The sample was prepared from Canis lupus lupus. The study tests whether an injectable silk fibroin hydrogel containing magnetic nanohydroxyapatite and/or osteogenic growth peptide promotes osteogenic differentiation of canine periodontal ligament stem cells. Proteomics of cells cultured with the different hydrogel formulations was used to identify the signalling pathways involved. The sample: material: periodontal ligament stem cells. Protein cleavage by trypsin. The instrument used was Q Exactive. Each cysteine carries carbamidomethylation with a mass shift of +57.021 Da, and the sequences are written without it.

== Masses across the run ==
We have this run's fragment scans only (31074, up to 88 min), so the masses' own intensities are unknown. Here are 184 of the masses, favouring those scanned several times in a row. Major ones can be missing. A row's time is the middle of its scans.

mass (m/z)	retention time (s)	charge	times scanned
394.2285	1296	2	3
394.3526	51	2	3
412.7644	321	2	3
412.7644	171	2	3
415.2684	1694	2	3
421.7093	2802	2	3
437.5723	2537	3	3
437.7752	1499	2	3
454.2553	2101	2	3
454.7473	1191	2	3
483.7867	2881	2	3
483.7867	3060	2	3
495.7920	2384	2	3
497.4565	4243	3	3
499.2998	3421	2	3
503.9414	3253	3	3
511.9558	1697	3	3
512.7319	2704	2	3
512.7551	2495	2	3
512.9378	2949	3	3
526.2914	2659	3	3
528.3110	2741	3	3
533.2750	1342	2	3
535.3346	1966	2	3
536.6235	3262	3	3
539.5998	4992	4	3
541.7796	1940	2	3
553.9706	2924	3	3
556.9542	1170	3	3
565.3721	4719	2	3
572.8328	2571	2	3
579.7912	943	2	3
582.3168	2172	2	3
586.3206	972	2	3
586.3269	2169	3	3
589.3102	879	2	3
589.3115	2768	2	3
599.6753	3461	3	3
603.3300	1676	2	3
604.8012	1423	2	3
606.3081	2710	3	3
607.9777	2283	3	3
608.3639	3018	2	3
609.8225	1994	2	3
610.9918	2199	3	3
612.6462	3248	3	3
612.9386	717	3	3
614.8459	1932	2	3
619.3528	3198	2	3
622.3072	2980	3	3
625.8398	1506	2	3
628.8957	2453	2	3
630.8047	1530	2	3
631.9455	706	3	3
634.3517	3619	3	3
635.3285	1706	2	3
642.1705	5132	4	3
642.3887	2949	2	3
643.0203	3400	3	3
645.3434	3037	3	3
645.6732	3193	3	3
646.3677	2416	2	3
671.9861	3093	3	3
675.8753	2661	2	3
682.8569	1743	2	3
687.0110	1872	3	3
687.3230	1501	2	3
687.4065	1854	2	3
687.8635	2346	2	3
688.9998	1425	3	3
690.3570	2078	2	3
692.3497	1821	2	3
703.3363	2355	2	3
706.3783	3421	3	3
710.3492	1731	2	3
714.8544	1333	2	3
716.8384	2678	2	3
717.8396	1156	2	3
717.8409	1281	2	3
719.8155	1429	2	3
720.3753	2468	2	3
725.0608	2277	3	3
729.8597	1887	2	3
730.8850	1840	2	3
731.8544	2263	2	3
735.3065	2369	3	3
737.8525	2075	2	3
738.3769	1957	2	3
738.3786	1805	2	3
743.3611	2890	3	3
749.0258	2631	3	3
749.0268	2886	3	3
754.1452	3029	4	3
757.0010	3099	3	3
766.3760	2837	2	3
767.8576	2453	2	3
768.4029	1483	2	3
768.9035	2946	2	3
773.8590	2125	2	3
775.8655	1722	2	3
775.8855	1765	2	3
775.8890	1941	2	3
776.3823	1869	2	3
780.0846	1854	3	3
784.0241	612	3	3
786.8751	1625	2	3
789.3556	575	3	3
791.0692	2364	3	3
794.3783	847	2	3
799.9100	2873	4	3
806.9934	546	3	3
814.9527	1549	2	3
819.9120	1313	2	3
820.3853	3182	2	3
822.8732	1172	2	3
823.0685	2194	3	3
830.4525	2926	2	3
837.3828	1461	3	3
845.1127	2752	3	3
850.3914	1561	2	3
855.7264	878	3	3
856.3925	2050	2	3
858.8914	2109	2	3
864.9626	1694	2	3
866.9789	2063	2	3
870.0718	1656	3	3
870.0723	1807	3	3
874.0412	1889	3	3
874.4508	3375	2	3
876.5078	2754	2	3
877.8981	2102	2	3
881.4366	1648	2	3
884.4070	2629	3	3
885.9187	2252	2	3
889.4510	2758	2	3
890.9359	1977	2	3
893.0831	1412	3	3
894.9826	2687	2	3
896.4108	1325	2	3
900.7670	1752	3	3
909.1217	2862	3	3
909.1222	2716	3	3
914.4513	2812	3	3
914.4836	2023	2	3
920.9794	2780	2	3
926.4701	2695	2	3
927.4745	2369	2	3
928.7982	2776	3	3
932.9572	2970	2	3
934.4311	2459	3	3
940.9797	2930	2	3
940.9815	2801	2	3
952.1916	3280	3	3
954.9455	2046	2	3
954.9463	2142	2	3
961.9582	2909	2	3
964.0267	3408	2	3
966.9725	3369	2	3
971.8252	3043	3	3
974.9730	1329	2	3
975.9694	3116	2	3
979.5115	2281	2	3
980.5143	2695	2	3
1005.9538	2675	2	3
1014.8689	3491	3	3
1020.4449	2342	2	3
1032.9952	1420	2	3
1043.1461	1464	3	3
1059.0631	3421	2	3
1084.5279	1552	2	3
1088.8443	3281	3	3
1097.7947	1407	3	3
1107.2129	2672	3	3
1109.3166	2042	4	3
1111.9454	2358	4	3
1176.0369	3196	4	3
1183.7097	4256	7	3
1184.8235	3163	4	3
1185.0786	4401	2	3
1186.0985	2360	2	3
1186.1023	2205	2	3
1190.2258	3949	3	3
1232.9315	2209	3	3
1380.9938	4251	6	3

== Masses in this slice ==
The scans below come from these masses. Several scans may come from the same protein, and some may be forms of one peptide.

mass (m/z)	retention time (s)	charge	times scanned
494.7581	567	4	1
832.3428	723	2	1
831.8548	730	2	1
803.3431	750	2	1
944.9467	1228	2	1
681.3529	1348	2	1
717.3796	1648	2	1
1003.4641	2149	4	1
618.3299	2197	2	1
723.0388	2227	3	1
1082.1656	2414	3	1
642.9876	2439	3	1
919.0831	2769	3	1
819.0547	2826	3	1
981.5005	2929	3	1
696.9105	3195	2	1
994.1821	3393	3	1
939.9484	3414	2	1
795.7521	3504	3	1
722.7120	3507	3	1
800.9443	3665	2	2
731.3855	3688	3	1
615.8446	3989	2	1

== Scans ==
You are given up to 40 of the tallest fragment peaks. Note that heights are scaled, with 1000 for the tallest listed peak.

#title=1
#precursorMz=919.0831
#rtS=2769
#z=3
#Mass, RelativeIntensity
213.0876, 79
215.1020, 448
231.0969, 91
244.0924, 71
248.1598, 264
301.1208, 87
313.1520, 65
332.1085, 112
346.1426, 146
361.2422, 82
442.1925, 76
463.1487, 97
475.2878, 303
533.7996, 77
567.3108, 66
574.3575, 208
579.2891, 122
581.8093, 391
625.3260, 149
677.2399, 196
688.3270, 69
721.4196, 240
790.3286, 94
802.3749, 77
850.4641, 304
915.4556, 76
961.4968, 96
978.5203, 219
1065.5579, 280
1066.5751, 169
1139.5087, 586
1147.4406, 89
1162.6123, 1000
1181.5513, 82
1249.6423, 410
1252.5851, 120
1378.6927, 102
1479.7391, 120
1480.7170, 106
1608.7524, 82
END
Best hit: DVMSDEINNEETESPSQEFVNITK
Confidence in the match: secure
Source protein: Microtubule associated protein 1B (A0A8C0QL07)
Peak assignments: 248.1598 -> y2 | 361.2422 -> y3 | 475.2878 -> y4 | 574.3575 -> y5 | 721.4196 -> y6 | 850.4641 -> y7 | 978.5203 -> y8 | 1065.5579 -> y9 | 1162.6123 -> y10 | 581.8093 -> y10++ | 1249.6423 -> y11 | 625.3260 -> y11++ | 1378.6927 -> y12 | 1479.7391 -> y13 | 1608.7524 -> y14 | 215.1020 -> b2 | 346.1426 -> b3 | 677.2399 -> b6 | 790.3286 -> b7 | 1147.4406 -> b10 | 961.4968 -> y8-NH3 | 213.0876 -> int. ET-H2O | 231.0969 -> int. ET | 244.0924 -> int. NE | 313.1520 -> int. PSQ | 332.1085 -> int. SDE | 442.1925 -> int. PSQE | 463.1487 -> int. MSDE | 688.3270 -> int. PSQEFV

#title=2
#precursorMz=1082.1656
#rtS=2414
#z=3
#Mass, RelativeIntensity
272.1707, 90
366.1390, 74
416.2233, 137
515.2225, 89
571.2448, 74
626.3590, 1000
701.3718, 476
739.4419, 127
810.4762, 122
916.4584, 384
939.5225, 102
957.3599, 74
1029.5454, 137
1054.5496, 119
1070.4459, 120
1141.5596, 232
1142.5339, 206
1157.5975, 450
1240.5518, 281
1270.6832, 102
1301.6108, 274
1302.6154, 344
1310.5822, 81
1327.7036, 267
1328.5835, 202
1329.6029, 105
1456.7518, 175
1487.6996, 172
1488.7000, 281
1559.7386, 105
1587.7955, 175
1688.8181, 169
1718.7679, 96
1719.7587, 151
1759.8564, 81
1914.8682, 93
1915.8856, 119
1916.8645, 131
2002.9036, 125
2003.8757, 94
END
Best hit: GVHSCQQCLAVSPVCAWCSDEALPLGSPR as its M+3 isotope
Confidence in the match: secure
Source protein: Integrin beta (ITGB3, A0A8C0S4J3)
Peak assignments: 272.1707 -> y2 | 416.2233 -> y4 | 626.3590 -> y6 | 739.4419 -> y7 | 810.4762 -> y8 | 939.5225 -> y9 | 1054.5496 -> y10 | 1301.6108 -> y12 | 1487.6996 -> y13 | 1718.7679 -> y15 | 1914.8682 -> y17 | 957.3599 -> b8 | 1070.4459 -> b9 | 571.2448 -> b10++ | 1240.5518 -> b11 | 1302.6154 -> y12 iso1 | 1488.7000 -> y13 iso1 | 1719.7587 -> y15 iso1 | 1915.8856 -> y17 iso1

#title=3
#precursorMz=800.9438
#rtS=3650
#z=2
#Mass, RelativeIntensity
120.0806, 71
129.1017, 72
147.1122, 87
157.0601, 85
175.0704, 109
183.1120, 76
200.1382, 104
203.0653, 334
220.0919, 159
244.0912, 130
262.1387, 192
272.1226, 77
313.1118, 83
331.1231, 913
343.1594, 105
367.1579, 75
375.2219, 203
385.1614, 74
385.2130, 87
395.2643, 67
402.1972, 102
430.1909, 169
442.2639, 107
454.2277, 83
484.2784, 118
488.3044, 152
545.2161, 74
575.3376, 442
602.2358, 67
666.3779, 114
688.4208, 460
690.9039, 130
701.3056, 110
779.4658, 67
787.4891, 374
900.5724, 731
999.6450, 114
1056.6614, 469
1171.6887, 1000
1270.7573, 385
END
Best hit: unknown

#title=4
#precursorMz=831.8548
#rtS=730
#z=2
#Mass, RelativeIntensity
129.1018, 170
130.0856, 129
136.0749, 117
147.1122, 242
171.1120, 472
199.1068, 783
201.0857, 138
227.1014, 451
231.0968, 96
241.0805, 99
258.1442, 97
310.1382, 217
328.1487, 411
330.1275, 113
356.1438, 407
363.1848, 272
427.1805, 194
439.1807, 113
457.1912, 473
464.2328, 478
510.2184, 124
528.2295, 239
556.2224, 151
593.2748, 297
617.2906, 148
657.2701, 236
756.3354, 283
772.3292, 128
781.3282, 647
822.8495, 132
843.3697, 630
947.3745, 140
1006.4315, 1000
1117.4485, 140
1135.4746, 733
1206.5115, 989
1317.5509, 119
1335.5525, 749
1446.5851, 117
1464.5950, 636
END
Best hit: TPEEAEYSYETSEK
Confidence in the match: secure
Source protein: Microtubule associated protein 1B (A0A8C0QL07)
Peak assignments: 147.1122 -> y1 | 363.1848 -> y3 | 464.2328 -> y4 | 593.2748 -> y5 | 756.3354 -> y6 | 843.3697 -> y7 | 1006.4315 -> y8 | 1135.4746 -> y9 | 1206.5115 -> y10 | 1335.5525 -> y11 | 1464.5950 -> y12 | 781.3282 -> y13++ | 199.1068 -> b2 | 328.1487 -> b3 | 457.1912 -> b4 | 528.2295 -> b5 | 657.2701 -> b6 | 129.1018 -> y1-H2O | 130.0856 -> y1-NH3 | 258.1442 -> y2-H2O | 1317.5509 -> y11-H2O | 1446.5851 -> y12-H2O | 772.3292 -> y13-H2O++ | 310.1382 -> b3-H2O | 439.1807 -> b4-H2O | 510.2184 -> b5-H2O | 171.1120 -> a2 | 822.8495 -> precursor-H2O++ | 201.0857 -> int. EA | 227.1014 -> int. PE | 231.0968 -> int. ET | 330.1275 -> int. EEA | 356.1438 -> int. PEE | 427.1805 -> int. PEEA | 556.2224 -> int. PEEAE | 136.0749 -> imm. Y

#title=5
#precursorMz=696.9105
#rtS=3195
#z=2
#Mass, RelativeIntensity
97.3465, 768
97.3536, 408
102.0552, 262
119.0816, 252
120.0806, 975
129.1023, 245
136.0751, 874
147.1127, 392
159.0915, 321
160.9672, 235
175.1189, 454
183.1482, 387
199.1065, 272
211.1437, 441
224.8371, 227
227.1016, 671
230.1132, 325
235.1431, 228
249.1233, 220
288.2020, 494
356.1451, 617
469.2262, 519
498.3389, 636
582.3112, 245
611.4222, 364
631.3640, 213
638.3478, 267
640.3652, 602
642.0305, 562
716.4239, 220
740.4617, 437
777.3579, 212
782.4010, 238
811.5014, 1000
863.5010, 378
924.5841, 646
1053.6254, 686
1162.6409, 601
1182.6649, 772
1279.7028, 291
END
Best hit: LPEELAELPLIR
Confidence in the match: secure
Source protein: Leucine rich repeats and calponin homology domain containing 3 (LRCH3, A0A8C0TUW7)
Peak assignments: 175.1189 -> y1 | 288.2020 -> y2 | 498.3389 -> y4 | 611.4222 -> y5 | 740.4617 -> y6 | 811.5014 -> y7 | 924.5841 -> y8 | 1053.6254 -> y9 | 1182.6649 -> y10 | 640.3652 -> y11++ | 211.1437 -> b2 | 469.2262 -> b4 | 582.3112 -> b5 | 631.3640 -> y11-H2O++ | 183.1482 -> a2 | 199.1065 -> int. PE-CO | 227.1016 -> int. PE | 356.1451 -> int. PEE | 102.0552 -> imm. E

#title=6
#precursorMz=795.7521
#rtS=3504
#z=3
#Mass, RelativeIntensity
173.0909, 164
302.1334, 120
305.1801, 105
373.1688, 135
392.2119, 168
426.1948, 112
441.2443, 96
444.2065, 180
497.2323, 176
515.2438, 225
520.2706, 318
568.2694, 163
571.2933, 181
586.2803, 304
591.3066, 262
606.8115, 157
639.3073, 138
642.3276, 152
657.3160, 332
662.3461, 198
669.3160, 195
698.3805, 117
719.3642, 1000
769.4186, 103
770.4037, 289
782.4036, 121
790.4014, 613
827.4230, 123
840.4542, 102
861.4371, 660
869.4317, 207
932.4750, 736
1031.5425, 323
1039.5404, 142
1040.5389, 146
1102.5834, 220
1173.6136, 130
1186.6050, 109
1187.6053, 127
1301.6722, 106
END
Best hit: TAEAAAAALGSVAGAAAVAAAGAAGASSAK
Confidence in the match: secure
Source protein: Microtubule associated protein 1B (A0A8C0QL07)
Peak assignments: 305.1801 -> y3 | 392.2119 -> y4 | 520.2706 -> y6 | 591.3066 -> y7 | 662.3461 -> y8 | 719.3642 -> y9 | 790.4014 -> y10 | 861.4371 -> y11 | 932.4750 -> y12 | 1031.5425 -> y13 | 1102.5834 -> y14 | 1173.6136 -> y15 | 1301.6722 -> y17 | 173.0909 -> b2 | 302.1334 -> b3 | 373.1688 -> b4 | 444.2065 -> b5 | 515.2438 -> b6 | 586.2803 -> b7 | 657.3160 -> b8 | 770.4037 -> b9 | 827.4230 -> b10 | 426.1948 -> b5-H2O | 497.2323 -> b6-H2O | 568.2694 -> b7-H2O | 639.3073 -> b8-H2O

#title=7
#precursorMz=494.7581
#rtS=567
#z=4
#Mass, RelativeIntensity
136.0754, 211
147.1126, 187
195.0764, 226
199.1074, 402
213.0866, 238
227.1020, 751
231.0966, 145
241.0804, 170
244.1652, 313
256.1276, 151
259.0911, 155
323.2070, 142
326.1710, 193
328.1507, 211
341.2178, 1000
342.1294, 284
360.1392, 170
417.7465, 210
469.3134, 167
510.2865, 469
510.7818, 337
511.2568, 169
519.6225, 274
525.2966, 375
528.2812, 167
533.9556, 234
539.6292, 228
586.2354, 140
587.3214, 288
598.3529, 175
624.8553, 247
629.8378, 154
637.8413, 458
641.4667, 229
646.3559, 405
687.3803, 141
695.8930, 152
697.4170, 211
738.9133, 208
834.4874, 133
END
Best hit: EETPEVTK[Carbamyl]ANHVEKPPK
Confidence in the match: probable
Source protein: Microtubule associated protein 1B (A0A8C0QL07)
Peak assignments: 147.1126 -> y1 | 244.1652 -> y2 | 341.2178 -> y3 | 469.3134 -> y4 | 598.3529 -> y5 | 697.4170 -> y6 | 834.4874 -> y7 | 417.7465 -> y7++ | 510.2865 -> y9++ | 646.3559 -> y11++ | 695.8930 -> y12++ | 539.6292 -> y14+++ | 259.0911 -> b2 | 360.1392 -> b3 | 586.2354 -> b5 | 323.2070 -> y3-H2O | 587.3214 -> y10-NH3++ | 637.8413 -> y11-NH3++ | 687.3803 -> y12-NH3++ | 241.0804 -> b2-H2O | 342.1294 -> b3-H2O | 231.0966 -> a2 | 199.1074 -> int. TP | 227.1020 -> int. PE | 326.1710 -> int. PEV | 328.1507 -> int. ETP

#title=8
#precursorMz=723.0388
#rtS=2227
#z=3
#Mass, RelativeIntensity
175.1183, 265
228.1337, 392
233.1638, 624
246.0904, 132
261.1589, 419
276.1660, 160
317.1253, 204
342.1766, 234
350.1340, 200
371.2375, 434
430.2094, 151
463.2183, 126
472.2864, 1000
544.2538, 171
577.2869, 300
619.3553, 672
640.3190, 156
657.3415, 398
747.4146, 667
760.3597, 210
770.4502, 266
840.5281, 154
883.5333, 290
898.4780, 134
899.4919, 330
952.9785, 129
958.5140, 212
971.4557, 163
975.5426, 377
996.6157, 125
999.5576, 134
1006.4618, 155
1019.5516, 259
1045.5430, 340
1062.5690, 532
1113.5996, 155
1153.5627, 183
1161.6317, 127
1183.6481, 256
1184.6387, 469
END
Best hit: VQNMALYADVSGK[Carbamyl]QFPVTR
Confidence in the match: probable
Source protein: Translocon-associated protein subunit delta (SSR4, A0A8C0NNM2)
Peak assignments: 175.1183 -> y1 | 276.1660 -> y2 | 472.2864 -> y4 | 619.3553 -> y5 | 747.4146 -> y6 | 975.5426 -> y8 | 1062.5690 -> y9 | 1161.6317 -> y10 | 228.1337 -> b2 | 342.1766 -> b3 | 544.2538 -> b5 | 657.3415 -> b6 | 1006.4618 -> b9 | 958.5140 -> y8-NH3 | 1045.5430 -> y9-NH3 | 246.0904 -> int. NM | 317.1253 -> int. NMA | 350.1340 -> int. YAD | 430.2094 -> int. NMAL | 463.2183 -> int. LYAD

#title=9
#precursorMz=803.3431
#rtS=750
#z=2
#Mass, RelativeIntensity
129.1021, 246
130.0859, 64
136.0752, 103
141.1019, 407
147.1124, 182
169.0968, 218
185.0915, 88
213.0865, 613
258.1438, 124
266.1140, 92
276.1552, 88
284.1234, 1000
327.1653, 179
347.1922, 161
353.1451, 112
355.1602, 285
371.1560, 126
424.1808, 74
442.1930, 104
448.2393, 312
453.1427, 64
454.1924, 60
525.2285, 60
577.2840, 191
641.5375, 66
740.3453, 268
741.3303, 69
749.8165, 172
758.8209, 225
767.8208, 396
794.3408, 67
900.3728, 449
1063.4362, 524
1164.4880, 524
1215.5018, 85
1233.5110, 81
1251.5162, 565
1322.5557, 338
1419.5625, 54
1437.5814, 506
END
Best hit: APDASTYCYETAEK
Confidence in the match: secure
Source protein: Microtubule associated protein 1B (A0A8C0QL07)
Peak assignments: 147.1124 -> y1 | 276.1552 -> y2 | 347.1922 -> y3 | 448.2393 -> y4 | 577.2840 -> y5 | 740.3453 -> y6 | 900.3728 -> y7 | 1063.4362 -> y8 | 1164.4880 -> y9 | 1251.5162 -> y10 | 1322.5557 -> y11 | 1437.5814 -> y12 | 767.8208 -> y13++ | 169.0968 -> b2 | 284.1234 -> b3 | 355.1602 -> b4 | 442.1930 -> b5 | 129.1021 -> y1-H2O | 130.0859 -> y1-NH3 | 258.1438 -> y2-H2O | 1233.5110 -> y10-H2O | 1419.5625 -> y12-H2O | 758.8209 -> y13-H2O++ | 266.1140 -> b3-H2O | 424.1808 -> b5-H2O | 525.2285 -> b6-H2O | 141.1019 -> a2 | 327.1653 -> a4 | 794.3408 -> precursor-H2O++ | 185.0915 -> int. PD-CO | 213.0865 -> int. PD | 371.1560 -> int. PDAS | 453.1427 -> int. CYE | 136.0752 -> imm. Y

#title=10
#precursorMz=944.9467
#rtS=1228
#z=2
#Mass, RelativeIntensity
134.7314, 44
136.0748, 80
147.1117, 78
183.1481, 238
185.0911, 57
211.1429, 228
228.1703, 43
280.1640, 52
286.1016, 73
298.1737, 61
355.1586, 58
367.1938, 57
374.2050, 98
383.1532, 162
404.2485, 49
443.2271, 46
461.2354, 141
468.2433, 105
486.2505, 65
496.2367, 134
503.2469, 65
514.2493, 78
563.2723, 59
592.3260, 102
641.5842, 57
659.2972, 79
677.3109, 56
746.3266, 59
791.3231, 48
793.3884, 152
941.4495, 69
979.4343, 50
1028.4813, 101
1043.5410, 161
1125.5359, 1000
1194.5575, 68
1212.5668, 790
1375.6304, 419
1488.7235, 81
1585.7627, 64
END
Best hit: ESSPLYSPSFSDSTSAVK
Confidence in the match: secure
Source protein: Microtubule associated protein 1B (A0A8C0QL07)
Peak assignments: 147.1117 -> y1 | 404.2485 -> y4 | 592.3260 -> y6 | 941.4495 -> y9 | 1028.4813 -> y10 | 1125.5359 -> y11 | 563.2723 -> y11++ | 1212.5668 -> y12 | 1375.6304 -> y13 | 1488.7235 -> y14 | 1585.7627 -> y15 | 793.3884 -> y15++ | 514.2493 -> b5 | 677.3109 -> b6 | 228.1703 -> y2-H2O | 1194.5575 -> y12-H2O | 286.1016 -> b3-H2O | 383.1532 -> b4-H2O | 496.2367 -> b5-H2O | 659.2972 -> b6-H2O | 746.3266 -> b7-H2O | 486.2505 -> a5 | 183.1481 -> int. PL-CO | 185.0911 -> int. SP | 211.1429 -> int. PL | 280.1640 -> int. SPL-H2O | 298.1737 -> int. SPL | 374.2050 -> int. PLY | 461.2354 -> int. SPLY | 136.0748 -> imm. Y

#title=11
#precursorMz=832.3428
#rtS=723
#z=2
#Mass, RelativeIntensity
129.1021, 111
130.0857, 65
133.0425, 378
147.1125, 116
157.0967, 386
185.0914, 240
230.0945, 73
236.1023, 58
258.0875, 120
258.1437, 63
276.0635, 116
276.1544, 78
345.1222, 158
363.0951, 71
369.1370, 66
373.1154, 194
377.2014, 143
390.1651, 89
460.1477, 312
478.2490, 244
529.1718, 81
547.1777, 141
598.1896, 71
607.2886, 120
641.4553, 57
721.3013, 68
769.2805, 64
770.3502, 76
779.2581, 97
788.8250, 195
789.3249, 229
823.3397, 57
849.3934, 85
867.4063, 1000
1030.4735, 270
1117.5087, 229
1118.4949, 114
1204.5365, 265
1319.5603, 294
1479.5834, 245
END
Best hit: SPCDSSYPYETTEK
Confidence in the match: secure
Source protein: Microtubule associated protein 1B (A0A8C0QL07)
Peak assignments: 147.1125 -> y1 | 276.1544 -> y2 | 377.2014 -> y3 | 478.2490 -> y4 | 607.2886 -> y5 | 770.3502 -> y6 | 867.4063 -> y7 | 1030.4735 -> y8 | 1117.5087 -> y9 | 1204.5365 -> y10 | 1319.5603 -> y11 | 1479.5834 -> y12 | 788.8250 -> y13++ | 185.0914 -> b2 | 345.1222 -> b3 | 460.1477 -> b4 | 547.1777 -> b5 | 129.1021 -> y1-H2O | 130.0857 -> y1-NH3 | 258.1437 -> y2-H2O | 849.3934 -> y7-H2O | 529.1718 -> b5-H2O | 779.2581 -> b7-H2O | 157.0967 -> a2 | 823.3397 -> precursor-H2O++ | 230.0945 -> int. PC-CO | 258.0875 -> int. PC | 276.0635 -> int. CD | 363.0951 -> int. CDS | 373.1154 -> int. PCD | 390.1651 -> int. PYE | 721.3013 -> int. PYETTE | 133.0425 -> imm. C(cam) | 789.3249 -> y13++ iso1

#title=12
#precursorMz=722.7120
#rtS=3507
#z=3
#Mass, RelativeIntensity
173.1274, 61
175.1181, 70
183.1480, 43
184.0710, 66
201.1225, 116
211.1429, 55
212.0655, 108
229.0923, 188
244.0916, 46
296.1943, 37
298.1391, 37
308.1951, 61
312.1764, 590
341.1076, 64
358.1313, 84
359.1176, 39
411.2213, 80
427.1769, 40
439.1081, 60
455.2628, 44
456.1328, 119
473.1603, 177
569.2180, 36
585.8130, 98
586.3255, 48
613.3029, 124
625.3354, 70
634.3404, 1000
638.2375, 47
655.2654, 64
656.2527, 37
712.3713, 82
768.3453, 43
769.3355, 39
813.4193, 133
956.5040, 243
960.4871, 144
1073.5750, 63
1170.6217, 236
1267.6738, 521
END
Best hit: NNEDISIIPPLFTVSVDHR
Confidence in the match: secure
Source protein: Translocon-associated protein subunit delta (SSR4, A0A8C0NNM2)
Peak assignments: 175.1181 -> y1 | 312.1764 -> y2 | 613.3029 -> y5 | 712.3713 -> y6 | 813.4193 -> y7 | 960.4871 -> y8 | 1073.5750 -> y9 | 1170.6217 -> y10 | 585.8130 -> y10++ | 1267.6738 -> y11 | 634.3404 -> y11++ | 229.0923 -> b2 | 358.1313 -> b3 | 473.1603 -> b4 | 625.3354 -> y11-H2O++ | 212.0655 -> b2-NH3 | 341.1076 -> b3-NH3 | 456.1328 -> b4-NH3 | 569.2180 -> b5-NH3 | 655.2654 -> b6-H2O | 656.2527 -> b6-NH3 | 768.3453 -> b7-H2O | 769.3355 -> b7-NH3 | 173.1274 -> int. IS-CO | 183.1480 -> int. IP-CO | 201.1225 -> int. IS | 211.1429 -> int. IP | 244.0916 -> int. NE | 308.1951 -> int. IPP | 359.1176 -> int. NED | 455.2628 -> int. PPLF

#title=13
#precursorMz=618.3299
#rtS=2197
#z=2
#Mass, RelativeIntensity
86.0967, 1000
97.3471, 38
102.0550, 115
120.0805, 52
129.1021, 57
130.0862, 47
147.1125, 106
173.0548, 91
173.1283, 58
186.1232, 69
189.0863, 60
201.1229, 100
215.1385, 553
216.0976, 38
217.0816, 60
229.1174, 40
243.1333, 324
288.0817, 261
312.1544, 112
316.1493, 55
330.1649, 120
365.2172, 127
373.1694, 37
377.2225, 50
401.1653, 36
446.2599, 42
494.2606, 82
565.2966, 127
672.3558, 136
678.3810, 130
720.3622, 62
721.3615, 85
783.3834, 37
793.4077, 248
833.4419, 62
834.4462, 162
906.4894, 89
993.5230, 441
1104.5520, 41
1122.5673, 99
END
Best hit: LESLDLAEFAK
Confidence in the match: secure
Source protein: FUN14 domain-containing protein 2 (FUNDC2, A0A8I3Q650)
Peak assignments: 147.1125 -> y1 | 365.2172 -> y3 | 494.2606 -> y4 | 565.2966 -> y5 | 678.3810 -> y6 | 793.4077 -> y7 | 906.4894 -> y8 | 993.5230 -> y9 | 1122.5673 -> y10 | 243.1333 -> b2 | 330.1649 -> b3 | 129.1021 -> y1-H2O | 130.0862 -> y1-NH3 | 201.1229 -> y2-NH3 | 1104.5520 -> y10-H2O | 312.1544 -> b3-H2O | 215.1385 -> a2 | 189.0863 -> int. ES-CO | 217.0816 -> int. ES | 229.1174 -> int. LD | 316.1493 -> int. SLD | 86.0967 -> imm. L/I | 102.0550 -> imm. E | 120.0805 -> imm. F

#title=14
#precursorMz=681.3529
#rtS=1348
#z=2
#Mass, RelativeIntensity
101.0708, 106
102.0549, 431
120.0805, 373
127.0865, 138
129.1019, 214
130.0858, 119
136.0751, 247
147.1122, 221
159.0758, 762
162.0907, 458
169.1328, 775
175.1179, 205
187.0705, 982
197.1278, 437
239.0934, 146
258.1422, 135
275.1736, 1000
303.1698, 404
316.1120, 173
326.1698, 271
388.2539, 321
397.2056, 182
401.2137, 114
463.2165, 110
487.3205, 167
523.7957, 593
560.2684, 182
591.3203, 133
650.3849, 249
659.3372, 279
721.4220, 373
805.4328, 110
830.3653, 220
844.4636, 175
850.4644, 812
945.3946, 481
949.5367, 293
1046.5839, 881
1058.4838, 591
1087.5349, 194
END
Best hit: DAEPVEAYVLQK
Confidence in the match: secure
Source protein: Microtubule associated protein 1B (A0A8C0QL07)
Peak assignments: 147.1122 -> y1 | 275.1736 -> y2 | 388.2539 -> y3 | 487.3205 -> y4 | 650.3849 -> y5 | 721.4220 -> y6 | 850.4644 -> y7 | 949.5367 -> y8 | 1046.5839 -> y9 | 523.7957 -> y9++ | 187.0705 -> b2 | 316.1120 -> b3 | 1087.5349 -> b10 | 129.1019 -> y1-H2O | 130.0858 -> y1-NH3 | 258.1422 -> y2-NH3 | 159.0758 -> a2 | 169.1328 -> int. PV-CO | 197.1278 -> int. PV | 326.1698 -> int. EPV | 397.2056 -> int. AEPV | 463.2165 -> int. VEAY | 560.2684 -> int. PVEAY | 659.3372 -> int. PVEAYV | 101.0708 -> imm. Q | 102.0549 -> imm. E | 136.0751 -> imm. Y

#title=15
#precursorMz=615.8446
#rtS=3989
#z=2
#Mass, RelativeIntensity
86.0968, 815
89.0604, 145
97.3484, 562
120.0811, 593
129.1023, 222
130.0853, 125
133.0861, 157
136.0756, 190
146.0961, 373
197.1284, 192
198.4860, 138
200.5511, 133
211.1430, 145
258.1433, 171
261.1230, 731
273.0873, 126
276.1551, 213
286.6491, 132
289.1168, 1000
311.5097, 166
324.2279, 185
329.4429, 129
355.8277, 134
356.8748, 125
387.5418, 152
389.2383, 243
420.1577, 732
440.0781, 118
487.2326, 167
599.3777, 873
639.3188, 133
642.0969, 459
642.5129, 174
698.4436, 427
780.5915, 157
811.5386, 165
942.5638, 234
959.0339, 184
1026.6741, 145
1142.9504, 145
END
Best hit: none found

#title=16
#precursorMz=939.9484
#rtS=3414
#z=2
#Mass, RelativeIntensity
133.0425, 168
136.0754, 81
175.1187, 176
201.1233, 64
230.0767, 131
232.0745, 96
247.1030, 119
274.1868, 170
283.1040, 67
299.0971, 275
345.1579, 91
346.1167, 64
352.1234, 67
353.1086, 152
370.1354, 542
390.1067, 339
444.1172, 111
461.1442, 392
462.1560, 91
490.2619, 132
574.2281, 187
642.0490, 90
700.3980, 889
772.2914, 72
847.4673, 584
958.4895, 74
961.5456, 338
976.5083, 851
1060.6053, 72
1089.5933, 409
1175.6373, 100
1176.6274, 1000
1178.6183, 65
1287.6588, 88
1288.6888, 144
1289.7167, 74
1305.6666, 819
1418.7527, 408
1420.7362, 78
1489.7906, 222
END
Best hit: DNCALESIEFPISEVR
Confidence in the match: secure
Source protein: Integrin beta (ITGB3, A0A8C0S4J3)
Peak assignments: 175.1187 -> y1 | 274.1868 -> y2 | 490.2619 -> y4 | 700.3980 -> y6 | 847.4673 -> y7 | 976.5083 -> y8 | 1089.5933 -> y9 | 1176.6274 -> y10 | 1305.6666 -> y11 | 1418.7527 -> y12 | 1489.7906 -> y13 | 230.0767 -> b2 | 390.1067 -> b3 | 461.1442 -> b4 | 574.2281 -> b5 | 958.4895 -> y8-H2O | 1287.6588 -> y11-H2O | 444.1172 -> b4-NH3 | 772.2914 -> b7-H2O | 201.1233 -> int. SI | 232.0745 -> int. CA | 345.1579 -> int. CAL | 346.1167 -> int. NCA | 133.0425 -> imm. C(cam)

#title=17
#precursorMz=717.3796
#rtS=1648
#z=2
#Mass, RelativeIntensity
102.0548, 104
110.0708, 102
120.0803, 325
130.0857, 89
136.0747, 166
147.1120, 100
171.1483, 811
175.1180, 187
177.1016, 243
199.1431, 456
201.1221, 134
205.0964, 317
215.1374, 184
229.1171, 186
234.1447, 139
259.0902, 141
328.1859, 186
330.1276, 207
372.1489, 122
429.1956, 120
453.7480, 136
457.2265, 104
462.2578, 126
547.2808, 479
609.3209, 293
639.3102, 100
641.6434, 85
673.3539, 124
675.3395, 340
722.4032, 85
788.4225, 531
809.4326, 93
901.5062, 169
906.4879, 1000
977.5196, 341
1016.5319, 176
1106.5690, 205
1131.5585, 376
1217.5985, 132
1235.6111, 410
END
Best hit: VVEEAPSIFLDSK
Confidence in the match: secure
Source protein: Propionyl-CoA carboxylase alpha chain, mitochondrial (PCCA, A0A8C0MKC7)
Peak assignments: 147.1120 -> y1 | 234.1447 -> y2 | 462.2578 -> y4 | 609.3209 -> y5 | 722.4032 -> y6 | 809.4326 -> y7 | 906.4879 -> y8 | 453.7480 -> y8++ | 977.5196 -> y9 | 1106.5690 -> y10 | 1235.6111 -> y11 | 199.1431 -> b2 | 328.1859 -> b3 | 457.2265 -> b4 | 130.0857 -> y1-NH3 | 1217.5985 -> y11-H2O | 171.1483 -> a2 | 201.1221 -> int. SI | 229.1171 -> int. VE | 259.0902 -> int. EE | 330.1276 -> int. EEA | 429.1956 -> int. VEEA | 673.3539 -> int. PSIFLD | 102.0548 -> imm. E | 120.0803 -> imm. F

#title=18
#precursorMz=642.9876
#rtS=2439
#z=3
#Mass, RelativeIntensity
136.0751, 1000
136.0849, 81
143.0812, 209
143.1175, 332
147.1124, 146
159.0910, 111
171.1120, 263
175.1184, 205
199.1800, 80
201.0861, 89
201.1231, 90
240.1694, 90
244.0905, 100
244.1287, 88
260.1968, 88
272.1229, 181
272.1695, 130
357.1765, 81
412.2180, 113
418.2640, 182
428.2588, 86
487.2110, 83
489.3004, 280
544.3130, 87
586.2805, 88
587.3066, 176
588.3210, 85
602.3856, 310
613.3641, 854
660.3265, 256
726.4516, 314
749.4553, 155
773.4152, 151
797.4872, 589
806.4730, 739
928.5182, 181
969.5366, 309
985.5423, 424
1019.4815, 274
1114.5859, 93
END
Best hit: AAEASGVEDQYGFLASAIK
Confidence in the match: secure
Source protein: Microtubule associated protein 1B (A0A8C0QL07)
Peak assignments: 147.1124 -> y1 | 260.1968 -> y2 | 418.2640 -> y4 | 489.3004 -> y5 | 602.3856 -> y6 | 749.4553 -> y7 | 806.4730 -> y8 | 969.5366 -> y9 | 143.0812 -> b2 | 272.1229 -> b3 | 487.2110 -> b6 | 586.2805 -> b7 | 201.1231 -> y4-NH3++ | 244.1287 -> a3 | 201.0861 -> int. AE | 244.0905 -> int. DQ | 136.0751 -> imm. Y

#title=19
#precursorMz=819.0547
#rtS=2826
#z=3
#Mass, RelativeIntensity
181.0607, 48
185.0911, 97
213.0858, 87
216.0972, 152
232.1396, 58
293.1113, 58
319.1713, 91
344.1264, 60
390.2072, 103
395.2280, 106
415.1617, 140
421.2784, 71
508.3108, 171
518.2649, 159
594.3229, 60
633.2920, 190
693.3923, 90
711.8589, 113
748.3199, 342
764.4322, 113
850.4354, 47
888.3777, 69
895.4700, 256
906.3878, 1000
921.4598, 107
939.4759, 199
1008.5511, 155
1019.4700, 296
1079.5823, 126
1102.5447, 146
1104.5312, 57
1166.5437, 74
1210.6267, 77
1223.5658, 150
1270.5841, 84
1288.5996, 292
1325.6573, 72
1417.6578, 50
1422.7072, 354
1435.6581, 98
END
Best hit: SPPLIGSESAYEGFLSADDQASGR as its M+1 isotope
Confidence in the match: secure
Source protein: Microtubule associated protein 1B (A0A8C0QL07)
Peak assignments: 232.1396 -> y2 | 319.1713 -> y3 | 390.2072 -> y4 | 518.2649 -> y5 | 633.2920 -> y6 | 748.3199 -> y7 | 906.3878 -> y9 | 1019.4700 -> y10 | 1166.5437 -> y11 | 1223.5658 -> y12 | 185.0911 -> b2 | 395.2280 -> b4 | 508.3108 -> b5 | 939.4759 -> b10 | 1102.5447 -> b11 | 1288.5996 -> b13 | 1435.6581 -> b14 | 888.3777 -> y9-H2O | 850.4354 -> b9-H2O | 921.4598 -> b10-H2O | 1270.5841 -> b13-H2O | 1417.6578 -> b14-H2O | 216.0972 -> int. ASG | 293.1113 -> int. YE | 421.2784 -> int. PPLI

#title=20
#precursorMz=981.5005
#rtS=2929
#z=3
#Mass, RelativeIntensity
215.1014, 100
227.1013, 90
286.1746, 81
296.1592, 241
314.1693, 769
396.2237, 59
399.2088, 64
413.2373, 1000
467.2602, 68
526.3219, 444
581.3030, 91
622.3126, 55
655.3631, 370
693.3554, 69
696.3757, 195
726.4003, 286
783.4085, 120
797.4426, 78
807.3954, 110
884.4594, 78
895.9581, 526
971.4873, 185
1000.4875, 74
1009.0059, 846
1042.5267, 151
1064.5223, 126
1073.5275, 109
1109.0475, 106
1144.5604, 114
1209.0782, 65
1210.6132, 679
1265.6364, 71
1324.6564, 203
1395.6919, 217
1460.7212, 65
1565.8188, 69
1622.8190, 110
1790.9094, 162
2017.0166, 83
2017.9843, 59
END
Best hit: [Acetyl]-ATVVLEAAEPEPAGGIANPAASTSPSLSHR
Confidence in the match: secure
Source protein: Microtubule associated protein 1B (A0A8C0QL07)
Peak assignments: 399.2088 -> y3 | 696.3757 -> y6 | 783.4085 -> y7 | 884.4594 -> y8 | 971.4873 -> y9 | 1042.5267 -> y10 | 1210.6132 -> y12 | 1324.6564 -> y13 | 1395.6919 -> y14 | 1622.8190 -> y17 | 1790.9094 -> y19 | 895.9581 -> y19++ | 2017.0166 -> y21 | 1009.0059 -> y21++ | 1073.5275 -> y22++ | 1109.0475 -> y23++ | 1144.5604 -> y24++ | 1209.0782 -> y25++ | 1265.6364 -> y26++ | 215.1014 -> b2 | 314.1693 -> b3 | 413.2373 -> b4 | 526.3219 -> b5 | 655.3631 -> b6 | 726.4003 -> b7 | 797.4426 -> b8 | 1000.4875 -> y21-NH3++ | 1064.5223 -> y22-H2O++ | 296.1592 -> b3-H2O | 286.1746 -> a3 | 227.1013 -> int. EP | 396.2237 -> int. IANP | 467.2602 -> int. PAGGIA

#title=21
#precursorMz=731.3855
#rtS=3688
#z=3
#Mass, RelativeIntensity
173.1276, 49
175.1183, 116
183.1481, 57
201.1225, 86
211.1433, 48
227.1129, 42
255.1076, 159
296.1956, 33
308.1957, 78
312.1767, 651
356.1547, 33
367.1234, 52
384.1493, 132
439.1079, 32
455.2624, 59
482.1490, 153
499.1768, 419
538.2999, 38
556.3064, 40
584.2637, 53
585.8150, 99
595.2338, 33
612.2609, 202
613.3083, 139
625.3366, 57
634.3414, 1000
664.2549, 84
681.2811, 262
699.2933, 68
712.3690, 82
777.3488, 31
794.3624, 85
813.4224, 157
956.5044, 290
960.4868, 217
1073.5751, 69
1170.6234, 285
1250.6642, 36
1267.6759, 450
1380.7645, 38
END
Relative to scan 12, this peptide measures about 26.02 Da heavier. Recurring here: that scan's y6, y7, y8, y9, y10, y10++, y11 and y11++. Shifted by that mass: that scan's b2 to 255.1076, b3 to 384.1493, b4 to 499.1768.
Best hit: [Delta:H(2)C(2)]-NNEDISIIPPLFTVSVDHR
Confidence in the match: probable
Source protein: Translocon-associated protein subunit delta (SSR4, A0A8C0NNM2)
Peak assignments: 175.1183 -> y1 | 312.1767 -> y2 | 613.3083 -> y5 | 712.3690 -> y6 | 813.4224 -> y7 | 960.4868 -> y8 | 1073.5751 -> y9 | 1170.6234 -> y10 | 585.8150 -> y10++ | 1267.6759 -> y11 | 634.3414 -> y11++ | 1380.7645 -> y12 | 255.1076 -> b2 | 384.1493 -> b3 | 499.1768 -> b4 | 612.2609 -> b5 | 699.2933 -> b6 | 625.3366 -> y11-H2O++ | 367.1234 -> b3-NH3 | 482.1490 -> b4-NH3 | 595.2338 -> b5-NH3 | 681.2811 -> b6-H2O | 794.3624 -> b7-H2O | 227.1129 -> a2 | 356.1547 -> a3 | 584.2637 -> a5 | 173.1276 -> int. IS-CO | 183.1481 -> int. IP-CO | 201.1225 -> int. IS | 211.1433 -> int. IP | 308.1957 -> int. IPP | 455.2624 -> int. PPLF

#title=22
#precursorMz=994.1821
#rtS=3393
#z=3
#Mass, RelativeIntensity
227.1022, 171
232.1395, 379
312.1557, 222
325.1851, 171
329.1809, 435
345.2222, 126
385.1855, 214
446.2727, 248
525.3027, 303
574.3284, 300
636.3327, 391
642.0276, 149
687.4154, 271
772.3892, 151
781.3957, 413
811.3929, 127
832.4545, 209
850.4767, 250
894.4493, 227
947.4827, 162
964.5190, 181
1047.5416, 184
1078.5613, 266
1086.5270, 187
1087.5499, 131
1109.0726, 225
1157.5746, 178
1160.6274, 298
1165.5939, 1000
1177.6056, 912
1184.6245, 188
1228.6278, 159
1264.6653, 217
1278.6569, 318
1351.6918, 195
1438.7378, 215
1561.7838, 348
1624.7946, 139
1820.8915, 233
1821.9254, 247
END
Best hit: TVQPVPVGPDGLPVDASSVSNNYIQTLGR
Confidence in the match: secure
Source protein: Catenin delta 1 (CTNND1, A0A8C0MG83)
Peak assignments: 232.1395 -> y2 | 345.2222 -> y3 | 446.2727 -> y4 | 574.3284 -> y5 | 687.4154 -> y6 | 850.4767 -> y7 | 964.5190 -> y8 | 1078.5613 -> y9 | 1165.5939 -> y10 | 1264.6653 -> y11 | 1351.6918 -> y12 | 1438.7378 -> y13 | 1624.7946 -> y15 | 1820.8915 -> y17 | 1228.6278 -> y24++ | 329.1809 -> b3 | 525.3027 -> b5 | 1047.5416 -> b11 | 1160.6274 -> b12 | 832.4545 -> y7-H2O | 947.4827 -> y8-NH3 | 312.1557 -> b3-NH3 | 325.1851 -> int. VQP
Further peaks fit a co-eluting peptide: LSPEPWTPETGLVTDAFK [z=2] - 811.3929 -> b7 | 1177.6056 -> y11 | 1278.6569 -> y12 | 1561.7838 -> y14

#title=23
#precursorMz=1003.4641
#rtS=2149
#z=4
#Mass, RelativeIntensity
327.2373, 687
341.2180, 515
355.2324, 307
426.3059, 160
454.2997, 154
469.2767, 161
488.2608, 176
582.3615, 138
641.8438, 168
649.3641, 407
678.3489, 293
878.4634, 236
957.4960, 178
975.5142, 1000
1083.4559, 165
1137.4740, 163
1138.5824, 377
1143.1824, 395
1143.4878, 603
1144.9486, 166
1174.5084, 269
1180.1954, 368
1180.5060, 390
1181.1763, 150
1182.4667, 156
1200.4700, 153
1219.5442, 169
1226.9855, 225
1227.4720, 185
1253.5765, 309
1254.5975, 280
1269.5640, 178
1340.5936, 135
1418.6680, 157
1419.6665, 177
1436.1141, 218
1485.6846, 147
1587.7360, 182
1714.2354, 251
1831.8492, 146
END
Best hit: LAGIVQPNDGQCHIGSDNHYSASTTMDYPSLGLMTEK as its M+3 isotope
Confidence in the match: uncertain
Close rivals: LAGIVQPNDGQCHIGSDN[Deamidated]HYSASTTMDYPSLGLMTEK as its M+2 isotope (outside chance); LAGIVQPN[Deamidated]DGQCHIGSDNHYSASTTMDYPSLGLMTEK as its M+2 isotope (outside chance)
Source protein: Integrin beta (ITGB3, A0A8C0S4J3)
Peak assignments (best match): 678.3489 -> y6 | 878.4634 -> y8 | 975.5142 -> y9 | 488.2608 -> y9++ | 1138.5824 -> y10 | 1485.6846 -> y13 | 1831.8492 -> y17 | 355.2324 -> b4 | 454.2997 -> b5 | 582.3615 -> b6 | 1253.5765 -> b12 | 957.4960 -> y9-H2O | 327.2373 -> a4 | 426.3059 -> a5 | 341.2180 -> int. IVQ

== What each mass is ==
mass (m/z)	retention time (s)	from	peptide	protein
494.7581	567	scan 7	EETPEVTK[Carbamyl]ANHVEKPPK	Microtubule associated protein 1B (A0A8C0QL07)
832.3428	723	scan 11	SPCDSSYPYETTEK	Microtubule associated protein 1B (A0A8C0QL07)
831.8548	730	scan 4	TPEEAEYSYETSEK	Microtubule associated protein 1B (A0A8C0QL07)
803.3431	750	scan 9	APDASTYCYETAEK	Microtubule associated protein 1B (A0A8C0QL07)
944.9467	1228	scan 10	ESSPLYSPSFSDSTSAVK	Microtubule associated protein 1B (A0A8C0QL07)
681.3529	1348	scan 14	DAEPVEAYVLQK	Microtubule associated protein 1B (A0A8C0QL07)
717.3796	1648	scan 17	VVEEAPSIFLDSK	PCCA
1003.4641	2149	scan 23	LAGIVQPNDGQCHIGSDNHYSASTTMDYPSLGLMTEK as its M+3 isotope (uncertain)	ITGB3
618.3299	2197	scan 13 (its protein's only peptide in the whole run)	LESLDLAEFAK	FUNDC2 (rests on one peptide)
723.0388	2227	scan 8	VQNMALYADVSGK[Carbamyl]QFPVTR	SSR4
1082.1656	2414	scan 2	GVHSCQQCLAVSPVCAWCSDEALPLGSPR as its M+3 isotope	ITGB3
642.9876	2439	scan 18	AAEASGVEDQYGFLASAIK	Microtubule associated protein 1B (A0A8C0QL07)
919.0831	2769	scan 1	DVMSDEINNEETESPSQEFVNITK	Microtubule associated protein 1B (A0A8C0QL07)
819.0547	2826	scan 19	SPPLIGSESAYEGFLSADDQASGR as its M+1 isotope	Microtubule associated protein 1B (A0A8C0QL07)
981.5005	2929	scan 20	[Acetyl]-ATVVLEAAEPEPAGGIANPAASTSPSLSHR	Microtubule associated protein 1B (A0A8C0QL07)
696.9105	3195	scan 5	LPEELAELPLIR	LRCH3
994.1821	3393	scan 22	TVQPVPVGPDGLPVDASSVSNNYIQTLGR	CTNND1
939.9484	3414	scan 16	DNCALESIEFPISEVR	ITGB3
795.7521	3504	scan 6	TAEAAAAALGSVAGAAAVAAAGAAGASSAK	Microtubule associated protein 1B (A0A8C0QL07)
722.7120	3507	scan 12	NNEDISIIPPLFTVSVDHR	SSR4
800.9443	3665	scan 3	unassigned	-
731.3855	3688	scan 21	[Delta:H(2)C(2)]-NNEDISIIPPLFTVSVDHR	SSR4
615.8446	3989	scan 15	unassigned	-

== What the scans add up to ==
- Scans 1, 4, 6, 7, 9, 10, 11, 14, 18, 19 and 20: 11 peptides of Microtubule associated protein 1B (A0A8C0QL07). These scans cover residues 108-137, 669-685, 899-928, 976-987, 1159-1177, 1248-1271, 1508-1531, 1900-1917, 2023-2036, 2057-2070 and 2142-2155 of its 2576 residues.
- Scans 2, 16 and 23: 3 peptides of Integrin beta (ITGB3, A0A8C0S4J3). These scans cover residues 166-194, 204-219 and 419-455 of its 919 residues.
- Scans 8, 12 and 21: 2 peptides of Translocon-associated protein subunit delta (SSR4, A0A8C0NNM2). These scans cover residues 61-79 and 121-139 of its 173 residues.